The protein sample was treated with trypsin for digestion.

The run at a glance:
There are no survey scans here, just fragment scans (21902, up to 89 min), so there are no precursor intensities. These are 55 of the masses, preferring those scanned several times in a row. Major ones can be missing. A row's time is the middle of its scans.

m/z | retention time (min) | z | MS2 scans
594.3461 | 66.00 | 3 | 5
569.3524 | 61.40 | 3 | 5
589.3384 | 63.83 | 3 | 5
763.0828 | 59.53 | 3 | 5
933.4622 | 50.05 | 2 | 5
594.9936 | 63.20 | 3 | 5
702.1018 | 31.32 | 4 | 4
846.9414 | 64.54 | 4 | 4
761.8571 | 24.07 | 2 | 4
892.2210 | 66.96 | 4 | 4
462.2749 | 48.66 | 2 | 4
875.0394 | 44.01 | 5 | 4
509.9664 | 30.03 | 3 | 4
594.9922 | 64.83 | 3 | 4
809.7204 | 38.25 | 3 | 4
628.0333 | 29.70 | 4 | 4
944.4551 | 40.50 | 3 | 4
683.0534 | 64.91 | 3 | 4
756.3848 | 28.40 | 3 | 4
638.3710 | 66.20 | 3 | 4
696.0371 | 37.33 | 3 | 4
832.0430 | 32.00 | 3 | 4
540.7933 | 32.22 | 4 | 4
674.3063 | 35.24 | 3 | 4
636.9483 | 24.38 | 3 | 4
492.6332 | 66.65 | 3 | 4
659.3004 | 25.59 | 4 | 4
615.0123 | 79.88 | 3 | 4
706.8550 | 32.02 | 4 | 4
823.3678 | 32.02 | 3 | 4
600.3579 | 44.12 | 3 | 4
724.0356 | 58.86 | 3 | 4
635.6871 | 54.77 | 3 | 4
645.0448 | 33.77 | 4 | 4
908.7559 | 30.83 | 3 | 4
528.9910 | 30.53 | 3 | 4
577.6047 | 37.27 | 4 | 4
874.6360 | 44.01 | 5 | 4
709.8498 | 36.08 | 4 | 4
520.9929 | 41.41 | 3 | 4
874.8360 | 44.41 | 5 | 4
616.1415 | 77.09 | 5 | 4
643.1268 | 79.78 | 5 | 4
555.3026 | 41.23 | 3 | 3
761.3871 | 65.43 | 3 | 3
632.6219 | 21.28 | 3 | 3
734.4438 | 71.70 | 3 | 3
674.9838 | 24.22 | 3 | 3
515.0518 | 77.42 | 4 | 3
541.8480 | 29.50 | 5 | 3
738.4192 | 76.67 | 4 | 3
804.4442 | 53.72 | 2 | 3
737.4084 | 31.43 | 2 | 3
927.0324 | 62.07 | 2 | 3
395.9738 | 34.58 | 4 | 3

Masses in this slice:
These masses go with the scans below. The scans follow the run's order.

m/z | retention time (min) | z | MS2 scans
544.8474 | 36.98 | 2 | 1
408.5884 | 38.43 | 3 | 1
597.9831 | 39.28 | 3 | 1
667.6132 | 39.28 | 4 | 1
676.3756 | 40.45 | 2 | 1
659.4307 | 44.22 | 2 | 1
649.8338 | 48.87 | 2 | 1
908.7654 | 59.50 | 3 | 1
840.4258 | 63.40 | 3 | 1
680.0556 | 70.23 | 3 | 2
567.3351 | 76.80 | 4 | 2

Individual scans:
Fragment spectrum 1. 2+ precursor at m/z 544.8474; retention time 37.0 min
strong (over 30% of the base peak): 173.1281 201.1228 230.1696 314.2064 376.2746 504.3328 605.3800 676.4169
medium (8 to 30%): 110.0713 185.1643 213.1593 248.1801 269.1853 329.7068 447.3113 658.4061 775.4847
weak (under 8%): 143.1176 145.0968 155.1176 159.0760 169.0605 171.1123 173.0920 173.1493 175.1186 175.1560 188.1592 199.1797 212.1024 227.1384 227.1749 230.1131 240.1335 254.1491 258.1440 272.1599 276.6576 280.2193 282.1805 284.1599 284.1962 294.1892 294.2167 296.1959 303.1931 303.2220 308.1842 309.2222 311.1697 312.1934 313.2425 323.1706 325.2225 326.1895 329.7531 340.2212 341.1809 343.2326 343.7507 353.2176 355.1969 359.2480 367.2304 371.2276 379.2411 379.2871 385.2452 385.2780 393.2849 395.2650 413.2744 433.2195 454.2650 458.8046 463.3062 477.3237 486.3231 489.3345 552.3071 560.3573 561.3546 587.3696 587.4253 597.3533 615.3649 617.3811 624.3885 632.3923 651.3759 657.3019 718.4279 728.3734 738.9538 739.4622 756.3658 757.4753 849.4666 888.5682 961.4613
Putative peptide: SIIVATGAK[TMT6plex] (prob. 99%)
Peak identities: 143.1176 is int. VA-CO, 145.0968 is int. AT-CO, 159.0760 is int. TG, 171.1123 is int. VA, 173.0920 is int. AT, 173.1281 is a2, 185.1643 is int. IV-CO, 199.1797 is int. II-CO, 201.1228 is b2, 212.1024 is int. ATG-H2O, 213.1593 is int. IV, 227.1749 is int. II, 230.1131 is int. ATG, 230.1696 is tag ion, 254.1491 is int. VAT-H2O, 272.1599 is int. VAT, 284.1962 is int. IVA, 294.1892 is y4-H2O(2+), 296.1959 is b3-H2O, 303.1931 is y4(2+), 314.2064 is b3, 329.7068 is y5-H2O(2+), 359.2480 is y1-NH3, 376.2746 is y1, 379.2411 is y6-H2O(2+), 385.2452 is int. IVAT, 385.2780 is a4, 395.2650 is b4-H2O, 413.2744 is b4, 447.3113 is y2, 486.3231 is y3-H2O, 504.3328 is y3, 587.3696 is y4-H2O, 605.3800 is y4, 658.4061 is y5-H2O, 676.4169 is y5, 757.4753 is y6-H2O, 775.4847 is y6, 888.5682 is y7

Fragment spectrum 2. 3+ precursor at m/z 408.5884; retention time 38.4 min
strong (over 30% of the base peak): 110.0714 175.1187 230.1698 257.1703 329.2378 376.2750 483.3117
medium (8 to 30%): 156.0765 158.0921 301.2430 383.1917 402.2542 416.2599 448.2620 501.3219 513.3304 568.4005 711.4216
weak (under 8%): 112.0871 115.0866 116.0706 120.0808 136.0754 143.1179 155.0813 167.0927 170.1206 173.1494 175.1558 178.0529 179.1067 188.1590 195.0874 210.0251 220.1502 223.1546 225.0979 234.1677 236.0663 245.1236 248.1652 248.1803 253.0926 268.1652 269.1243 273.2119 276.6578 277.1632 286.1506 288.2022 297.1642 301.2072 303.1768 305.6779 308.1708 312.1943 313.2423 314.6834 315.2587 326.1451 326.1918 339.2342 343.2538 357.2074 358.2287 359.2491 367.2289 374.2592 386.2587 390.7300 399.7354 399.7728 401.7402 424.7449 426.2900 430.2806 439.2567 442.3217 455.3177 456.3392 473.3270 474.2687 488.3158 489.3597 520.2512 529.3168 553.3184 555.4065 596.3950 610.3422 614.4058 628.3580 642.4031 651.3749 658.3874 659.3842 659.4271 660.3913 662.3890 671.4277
Putative peptide: [TMT6plex]-VPGLDHK[TMT6plex] (prob. 99%)
Peak identities: 110.0714 is immonium H, 155.0813 is int. PG, 225.0979 is int. DH-CO, 230.1698 is tag ion, 253.0926 is int. DH, 257.1703 is y2(2+), 268.1652 is int. PGL, 301.2430 is a1, 305.6779 is y3-H2O(2+), 314.6834 is y3(2+), 329.2378 is b1, 359.2491 is y1-NH3, 376.2750 is y1, 383.1917 is int. PGLD, 390.7300 is y5-H2O(2+), 399.7354 is y5(2+), 424.7449 is b6(2+), 426.2900 is b2, 439.2567 is y6-H2O(2+), 448.2620 is y6(2+), 455.3177 is a3, 483.3117 is b3, 513.3304 is y2, 520.2512 is int. PGLDH, 568.4005 is a4, 596.3950 is b4, 628.3580 is y3, 711.4216 is b5

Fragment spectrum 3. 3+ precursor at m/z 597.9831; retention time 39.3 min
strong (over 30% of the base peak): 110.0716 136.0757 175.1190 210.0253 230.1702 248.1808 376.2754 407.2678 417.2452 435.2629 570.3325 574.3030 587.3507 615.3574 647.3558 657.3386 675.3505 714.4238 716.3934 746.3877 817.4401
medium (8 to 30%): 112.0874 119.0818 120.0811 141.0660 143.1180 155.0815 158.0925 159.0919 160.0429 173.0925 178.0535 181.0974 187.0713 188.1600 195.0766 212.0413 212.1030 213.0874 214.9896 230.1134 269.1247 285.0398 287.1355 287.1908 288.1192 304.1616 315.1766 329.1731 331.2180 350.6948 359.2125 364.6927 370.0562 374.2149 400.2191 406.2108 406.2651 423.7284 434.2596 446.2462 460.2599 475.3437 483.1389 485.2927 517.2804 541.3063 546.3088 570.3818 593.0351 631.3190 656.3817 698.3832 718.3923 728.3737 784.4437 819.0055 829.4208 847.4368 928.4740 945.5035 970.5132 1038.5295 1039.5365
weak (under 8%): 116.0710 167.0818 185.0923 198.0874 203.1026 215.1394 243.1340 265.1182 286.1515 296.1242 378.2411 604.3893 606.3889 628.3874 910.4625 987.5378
Putative peptide: [TMT6plex]-ETGGTATQTEGILER (prob. 99%)
Peak identities: 112.0874 is immonium R-NH3, 155.0815 is int. TA-H2O, 158.0925 is y1-NH3, 173.0925 is int. TA, 175.1190 is y1, 187.0713 is int. EG, 212.1030 is int. TQ-H2O, 215.1394 is int. LE-CO, 230.1134 is int. TQ, 230.1702 is tag ion, 243.1340 is int. LE, 286.1515 is y2-H2O, 287.1355 is y2-NH3, 288.1192 is int. TEG, 304.1616 is y2, 331.2180 is a1, 359.2125 is b1, 400.2191 is y3-NH3, 417.2452 is y3, 460.2599 is b2, 517.2804 is b3, 546.3088 is a4, 574.3030 is b4, 587.3507 is y5, 647.3558 is a5, 657.3386 is b5-H2O, 675.3505 is b5, 698.3832 is y6-H2O, 716.3934 is y6, 718.3923 is a6, 728.3737 is b6-H2O, 746.3877 is b6, 817.4401 is y7, 829.4208 is b7-H2O, 847.4368 is b7, 928.4740 is y8-NH3, 945.5035 is y8

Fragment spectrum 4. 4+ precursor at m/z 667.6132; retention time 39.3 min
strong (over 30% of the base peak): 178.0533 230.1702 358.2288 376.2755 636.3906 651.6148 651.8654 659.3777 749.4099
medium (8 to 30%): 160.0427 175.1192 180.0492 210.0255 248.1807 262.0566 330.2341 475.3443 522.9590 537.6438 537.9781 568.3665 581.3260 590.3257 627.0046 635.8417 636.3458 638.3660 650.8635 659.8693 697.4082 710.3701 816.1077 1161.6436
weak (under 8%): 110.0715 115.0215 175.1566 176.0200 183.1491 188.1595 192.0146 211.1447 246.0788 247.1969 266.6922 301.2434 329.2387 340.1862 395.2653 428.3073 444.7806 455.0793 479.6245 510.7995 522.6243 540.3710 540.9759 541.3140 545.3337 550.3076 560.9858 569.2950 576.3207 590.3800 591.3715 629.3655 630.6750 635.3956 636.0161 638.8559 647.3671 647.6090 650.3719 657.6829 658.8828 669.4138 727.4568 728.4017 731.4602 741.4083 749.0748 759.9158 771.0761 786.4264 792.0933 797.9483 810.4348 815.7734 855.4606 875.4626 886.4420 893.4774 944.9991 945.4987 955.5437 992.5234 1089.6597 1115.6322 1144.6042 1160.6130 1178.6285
Putative peptide: [TMT6plex]-QPLEPM[Oxidation]DITRREPGPNDVK[TMT6plex] isolated at M+1 (prob. 95%)
Peak identities: 230.1702 is tag ion, 330.2341 is a1, 358.2288 is b1, 376.2755 is y1, 475.3443 is y2, 537.6438 is y12(3+), 537.9781 is y12(3+) isotope, 540.3710 is a3, 568.3665 is b3, 669.4138 is a4, 697.4082 is b4, 955.5437 is y7, 992.5234 is b7-CH4SO

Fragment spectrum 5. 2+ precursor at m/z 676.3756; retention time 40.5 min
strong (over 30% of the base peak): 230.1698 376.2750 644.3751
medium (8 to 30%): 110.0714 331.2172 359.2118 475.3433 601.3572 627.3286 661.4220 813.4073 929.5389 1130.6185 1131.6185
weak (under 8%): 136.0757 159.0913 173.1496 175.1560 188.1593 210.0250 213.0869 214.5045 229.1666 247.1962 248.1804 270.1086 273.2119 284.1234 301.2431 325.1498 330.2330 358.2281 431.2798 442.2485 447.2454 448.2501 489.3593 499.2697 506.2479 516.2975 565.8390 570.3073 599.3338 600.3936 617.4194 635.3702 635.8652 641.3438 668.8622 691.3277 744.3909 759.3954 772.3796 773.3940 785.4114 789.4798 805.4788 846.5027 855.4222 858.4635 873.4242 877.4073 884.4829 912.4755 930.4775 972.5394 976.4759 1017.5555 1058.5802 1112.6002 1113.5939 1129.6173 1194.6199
Putative peptide: [TMT6plex]-EM[Oxidation]GQWVK[TMT6plex] (prob. 99%)
Peak identities: 159.0913 is immonium W, 230.1698 is tag ion, 331.2172 is a1, 359.2118 is b1, 376.2750 is y1, 442.2485 is b2-CH4SO, 475.3433 is y2, 499.2697 is b3-CH4SO, 506.2479 is b2, 627.3286 is b4-CH4SO, 644.3751 is parent-CH4SO(2+), 661.4220 is y3, 691.3277 is b4, 789.4798 is y4, 813.4073 is b5-CH4SO, 846.5027 is y5, 877.4073 is b5, 912.4755 is b6-CH4SO, 929.5389 is y6-CH4SO, 976.4759 is b6
Probable second peptide in the scan: [TMT6plex]-QPDAMTHPDGMQIK[TMT6plex], charge 3, m/z 676.35; its peaks: 489.3593 is y2, 570.3073 is b3, 617.4194 is y3, 641.3438 is b4, 772.3796 is b5, 805.4788 is y5, 1017.5555 is y7

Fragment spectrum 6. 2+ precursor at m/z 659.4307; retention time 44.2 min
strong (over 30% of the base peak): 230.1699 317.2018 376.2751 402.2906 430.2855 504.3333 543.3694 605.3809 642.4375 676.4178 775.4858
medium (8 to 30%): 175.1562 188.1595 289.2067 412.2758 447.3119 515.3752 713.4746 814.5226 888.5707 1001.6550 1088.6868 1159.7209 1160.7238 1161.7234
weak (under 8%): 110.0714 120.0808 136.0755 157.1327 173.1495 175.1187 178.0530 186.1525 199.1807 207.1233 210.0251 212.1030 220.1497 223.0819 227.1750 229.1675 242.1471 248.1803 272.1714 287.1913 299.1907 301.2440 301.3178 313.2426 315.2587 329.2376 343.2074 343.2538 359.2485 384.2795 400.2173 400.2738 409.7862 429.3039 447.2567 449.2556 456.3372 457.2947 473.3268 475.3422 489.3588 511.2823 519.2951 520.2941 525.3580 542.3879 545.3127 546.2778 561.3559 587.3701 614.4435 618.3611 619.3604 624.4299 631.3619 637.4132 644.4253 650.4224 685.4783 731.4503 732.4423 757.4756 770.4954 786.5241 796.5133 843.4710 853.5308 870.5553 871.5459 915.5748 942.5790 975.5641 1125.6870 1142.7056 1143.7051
Against scan 1, the neutral mass is about 229.17 Da heavier. Shared peaks include that scan's y1, y2, y3, y4, y5, y6 and y7. Shifted by that mass: scan 1's b2 to 430.2855, b3 to 543.3694, b4 to 642.4375.
Putative peptide: [TMT6plex]-SIIVATGAK[TMT6plex] (prob. 99%)
Peak identities: 199.1807 is int. II-CO, 227.1750 is int. II, 230.1699 is tag ion, 289.2067 is a1, 317.2018 is b1, 359.2485 is y1-NH3, 376.2751 is y1, 402.2906 is a2, 412.2758 is b2-H2O, 429.3039 is y2-H2O, 430.2855 is b2, 447.3119 is y2, 504.3333 is y3, 515.3752 is a3, 525.3580 is b3-H2O, 543.3694 is b3, 587.3701 is y4-H2O, 605.3809 is y4, 614.4435 is a4, 624.4299 is b4-H2O, 642.4375 is b4, 650.4224 is parent-H2O(2+), 676.4178 is y5, 685.4783 is a5, 713.4746 is b5, 757.4756 is y6-H2O, 775.4858 is y6, 786.5241 is a6, 796.5133 is b6-H2O, 814.5226 is b6, 853.5308 is b7-H2O, 870.5553 is y7-H2O, 871.5459 is b7, 888.5707 is y7, 942.5790 is b8, 1001.6550 is y8

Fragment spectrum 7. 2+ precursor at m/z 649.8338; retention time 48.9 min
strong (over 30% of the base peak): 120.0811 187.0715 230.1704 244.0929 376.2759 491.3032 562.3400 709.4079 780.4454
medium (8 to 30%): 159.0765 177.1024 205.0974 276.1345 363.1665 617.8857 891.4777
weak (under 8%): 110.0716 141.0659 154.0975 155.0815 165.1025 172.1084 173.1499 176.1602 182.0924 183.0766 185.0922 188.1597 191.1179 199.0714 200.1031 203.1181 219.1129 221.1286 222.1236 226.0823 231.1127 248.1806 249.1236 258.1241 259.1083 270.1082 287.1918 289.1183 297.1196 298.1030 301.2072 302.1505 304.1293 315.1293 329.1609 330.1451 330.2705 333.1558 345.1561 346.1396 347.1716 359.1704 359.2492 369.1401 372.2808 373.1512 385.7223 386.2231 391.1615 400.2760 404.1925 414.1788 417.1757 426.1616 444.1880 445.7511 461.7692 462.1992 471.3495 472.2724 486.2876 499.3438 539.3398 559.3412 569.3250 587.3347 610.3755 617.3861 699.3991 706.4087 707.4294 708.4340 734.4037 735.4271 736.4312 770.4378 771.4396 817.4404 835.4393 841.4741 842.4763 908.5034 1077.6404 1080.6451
Putative peptide: DAGFQAFADK[TMT6plex] (prob. 99%)
Peak identities: 120.0811 is immonium F, 159.0765 is a2, 172.1084 is int. QA-CO, 177.1024 is int. GF-CO, 187.0715 is b2, 191.1179 is int. AF-CO, 200.1031 is int. QA, 205.0974 is int. GF, 219.1129 is int. AF, 226.0823 is b3-H2O, 230.1704 is tag ion, 244.0929 is b3, 276.1345 is int. FQ, 333.1558 is int. GFQ, 347.1716 is int. FQA, 359.2492 is y1-NH3, 363.1665 is a4, 373.1512 is b4-H2O, 376.2759 is y1, 391.1615 is b4, 404.1925 is int. AGFQ, 445.7511 is y6-H2O(2+), 491.3032 is y2, 562.3400 is y3, 709.4079 is y4, 780.4454 is y5, 891.4777 is y6-NH3, 908.5034 is y6

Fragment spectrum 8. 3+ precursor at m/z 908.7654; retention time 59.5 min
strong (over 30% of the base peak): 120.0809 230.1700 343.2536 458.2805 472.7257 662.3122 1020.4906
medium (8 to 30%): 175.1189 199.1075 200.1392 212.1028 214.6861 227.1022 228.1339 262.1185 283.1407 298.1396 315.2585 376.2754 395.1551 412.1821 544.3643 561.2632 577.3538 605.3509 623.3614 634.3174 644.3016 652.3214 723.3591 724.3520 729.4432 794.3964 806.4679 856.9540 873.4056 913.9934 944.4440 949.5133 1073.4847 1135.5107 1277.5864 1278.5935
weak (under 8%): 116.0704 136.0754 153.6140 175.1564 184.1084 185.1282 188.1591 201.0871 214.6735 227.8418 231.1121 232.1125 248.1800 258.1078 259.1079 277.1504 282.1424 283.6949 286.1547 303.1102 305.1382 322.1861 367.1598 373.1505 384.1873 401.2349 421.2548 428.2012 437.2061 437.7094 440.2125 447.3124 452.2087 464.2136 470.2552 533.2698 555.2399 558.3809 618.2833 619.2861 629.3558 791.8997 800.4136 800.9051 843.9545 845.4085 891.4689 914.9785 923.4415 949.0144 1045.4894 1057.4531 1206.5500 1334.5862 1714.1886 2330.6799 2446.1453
Putative peptide: [TMT6plex]-GNC[Carbamidomethyl]TPNAEFNIAADPEAAAC[Carbamidomethyl]VFR (prob. 99%)
Peak identities: 120.0809 is immonium F, 175.1189 is y1, 230.1700 is tag ion, 258.1078 is int. AAD, 283.1407 is int. PNA, 298.1396 is int. PEA, 303.1102 is int. AAC[Carbamidomethyl], 322.1861 is y2, 384.1873 is int. TPNA, 401.2349 is b2, 412.1821 is int. PNAE, 421.2548 is y3, 440.2125 is int. PEAAA, 533.2698 is a3, 561.2632 is b3, 634.3174 is a4, 644.3016 is b4-H2O, 652.3214 is y5, 662.3122 is b4, 723.3591 is y6, 794.3964 is y7, 845.4085 is a6, 873.4056 is b6, 923.4415 is y8, 944.4440 is b7, 1020.4906 is y9, 1045.4894 is a8, 1073.4847 is b8, 1135.5107 is y10, 1206.5500 is y11, 1277.5864 is y12, 1278.5935 is y12 isotope, 1334.5862 is b10

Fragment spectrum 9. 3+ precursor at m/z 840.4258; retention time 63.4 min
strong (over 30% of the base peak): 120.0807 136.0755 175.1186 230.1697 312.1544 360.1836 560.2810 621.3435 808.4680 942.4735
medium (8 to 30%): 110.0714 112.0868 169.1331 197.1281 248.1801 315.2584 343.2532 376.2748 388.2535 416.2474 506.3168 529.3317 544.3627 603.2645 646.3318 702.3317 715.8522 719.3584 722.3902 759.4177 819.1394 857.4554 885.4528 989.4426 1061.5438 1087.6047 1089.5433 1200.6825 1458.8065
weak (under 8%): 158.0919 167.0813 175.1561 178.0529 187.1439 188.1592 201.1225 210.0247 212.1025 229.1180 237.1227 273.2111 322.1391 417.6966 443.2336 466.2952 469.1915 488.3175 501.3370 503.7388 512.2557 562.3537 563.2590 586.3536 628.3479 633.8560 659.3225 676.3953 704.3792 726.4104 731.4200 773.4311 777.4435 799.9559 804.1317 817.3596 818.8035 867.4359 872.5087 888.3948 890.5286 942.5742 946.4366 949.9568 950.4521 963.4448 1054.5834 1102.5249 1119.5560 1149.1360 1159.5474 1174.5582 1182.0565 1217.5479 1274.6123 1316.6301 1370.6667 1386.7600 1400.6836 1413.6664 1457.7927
Putative peptide: [TMT6plex]-LYDTYGFPVDLTADVC[Carbamidomethyl]RER (prob. 90%)
Peak identities: 112.0868 is immonium R-NH3, 120.0807 is immonium F, 136.0755 is immonium Y, 158.0919 is y1-NH3, 169.1331 is int. PV-CO, 175.1186 is y1, 197.1281 is int. PV, 201.1225 is int. DL-CO, 229.1180 is int. DL, 230.1697 is tag ion, 312.1544 is int. PVD, 315.2584 is a1, 322.1391 is int. TYG, 343.2532 is b1, 360.1836 is y5(2+), 417.6966 is y6(2+), 443.2336 is y3-NH3, 503.7388 is y8(2+), 506.3168 is b2, 560.2810 is y9(2+), 603.2645 is y4-NH3, 621.3435 is b3, 702.3317 is y5-NH3, 704.3792 is b4-H2O, 715.8522 is y12(2+), 719.3584 is y5, 722.3902 is b4, 817.3596 is y6-NH3, 857.4554 is a5, 867.4359 is b5-H2O, 885.4528 is b5, 888.3948 is y7-NH3, 942.4735 is b6, 949.9568 is y16(2+), 950.4521 is y16(2+) isotope, 989.4426 is y8-NH3, 1061.5438 is a7, 1089.5433 is b7, 1102.5249 is y9-NH3, 1119.5560 is y9, 1217.5479 is y10-NH3, 1316.6301 is y11-NH3, 1400.6836 is b10, 1413.6664 is y12-NH3

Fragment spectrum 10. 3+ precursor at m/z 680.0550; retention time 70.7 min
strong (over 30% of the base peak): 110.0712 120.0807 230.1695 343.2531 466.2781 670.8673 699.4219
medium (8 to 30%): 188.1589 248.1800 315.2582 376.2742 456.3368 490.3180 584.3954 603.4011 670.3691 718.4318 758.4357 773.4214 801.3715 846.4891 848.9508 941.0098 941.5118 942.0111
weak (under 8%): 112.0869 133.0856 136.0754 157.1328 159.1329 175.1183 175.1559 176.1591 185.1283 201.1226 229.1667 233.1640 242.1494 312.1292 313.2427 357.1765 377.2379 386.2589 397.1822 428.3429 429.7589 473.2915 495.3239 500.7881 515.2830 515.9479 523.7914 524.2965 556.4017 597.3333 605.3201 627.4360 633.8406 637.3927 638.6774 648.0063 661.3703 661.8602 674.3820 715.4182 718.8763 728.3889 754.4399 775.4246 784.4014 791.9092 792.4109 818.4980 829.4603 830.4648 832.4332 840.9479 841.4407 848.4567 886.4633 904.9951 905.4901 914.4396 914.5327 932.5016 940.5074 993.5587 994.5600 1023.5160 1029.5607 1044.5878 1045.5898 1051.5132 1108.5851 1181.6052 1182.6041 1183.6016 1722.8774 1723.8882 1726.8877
Putative peptide: [TMT6plex]-LLQDFFNGRDLNK[TMT6plex] (prob. 99%)
Peak identities: 112.0869 is immonium R-NH3, 120.0807 is immonium F, 230.1695 is tag ion, 315.2582 is a1, 343.2531 is b1, 357.1765 is int. LQD, 376.2742 is y1, 428.3429 is a2, 456.3368 is b2, 466.2781 is y6(2+), 473.2915 is y2-NH3, 490.3180 is y2, 556.4017 is a3, 584.3954 is b3, 603.4011 is y3, 661.8602 is y9-NH3(2+), 670.3691 is y9(2+), 670.8673 is y9(2+) isotope, 674.3820 is parent-NH3(3+), 699.4219 is b4, 718.4318 is y4, 718.8763 is y10-H2O(2+), 791.9092 is y11(2+), 818.4980 is a5, 829.4603 is b5-NH3, 830.4648 is b5-NH3 isotope, 846.4891 is b5, 848.4567 is y12(2+), 993.5587 is b6, 994.5600 is b6 isotope, 1045.5898 is y7

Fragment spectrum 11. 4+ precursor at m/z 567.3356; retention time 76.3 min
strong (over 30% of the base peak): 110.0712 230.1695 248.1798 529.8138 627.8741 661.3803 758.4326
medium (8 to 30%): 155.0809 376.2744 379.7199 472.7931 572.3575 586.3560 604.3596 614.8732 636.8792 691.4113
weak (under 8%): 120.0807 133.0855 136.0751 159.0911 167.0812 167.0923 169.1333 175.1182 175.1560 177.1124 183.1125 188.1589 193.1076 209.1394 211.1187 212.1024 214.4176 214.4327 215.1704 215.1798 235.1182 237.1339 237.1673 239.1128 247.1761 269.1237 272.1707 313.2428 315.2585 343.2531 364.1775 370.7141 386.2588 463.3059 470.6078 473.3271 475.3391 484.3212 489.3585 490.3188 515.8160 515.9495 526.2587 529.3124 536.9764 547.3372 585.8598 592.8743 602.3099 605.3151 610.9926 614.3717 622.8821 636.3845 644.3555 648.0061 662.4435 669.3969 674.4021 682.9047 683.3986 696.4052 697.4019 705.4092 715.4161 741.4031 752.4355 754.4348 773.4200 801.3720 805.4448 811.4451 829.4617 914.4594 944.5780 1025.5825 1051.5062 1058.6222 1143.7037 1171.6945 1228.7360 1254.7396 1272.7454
Putative peptide: no peptide assigned

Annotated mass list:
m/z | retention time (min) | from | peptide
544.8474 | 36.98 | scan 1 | SIIVATGAK[TMT6plex]
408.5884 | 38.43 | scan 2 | [TMT6plex]-VPGLDHK[TMT6plex]
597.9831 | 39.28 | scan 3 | [TMT6plex]-ETGGTATQTEGILER
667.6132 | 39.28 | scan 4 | [TMT6plex]-QPLEPM[Oxidation]DITRREPGPNDVK[TMT6plex] isolated at M+1
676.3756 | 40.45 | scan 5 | [TMT6plex]-EM[Oxidation]GQWVK[TMT6plex]
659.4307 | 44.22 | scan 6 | [TMT6plex]-SIIVATGAK[TMT6plex]
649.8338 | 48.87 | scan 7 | DAGFQAFADK[TMT6plex]
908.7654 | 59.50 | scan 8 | [TMT6plex]-GNC[Carbamidomethyl]TPNAEFNIAADPEAAAC[Carbamidomethyl]VFR
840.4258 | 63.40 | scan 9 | [TMT6plex]-LYDTYGFPVDLTADVC[Carbamidomethyl]RER
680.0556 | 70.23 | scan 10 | [TMT6plex]-LLQDFFNGRDLNK[TMT6plex]
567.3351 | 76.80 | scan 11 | unassigned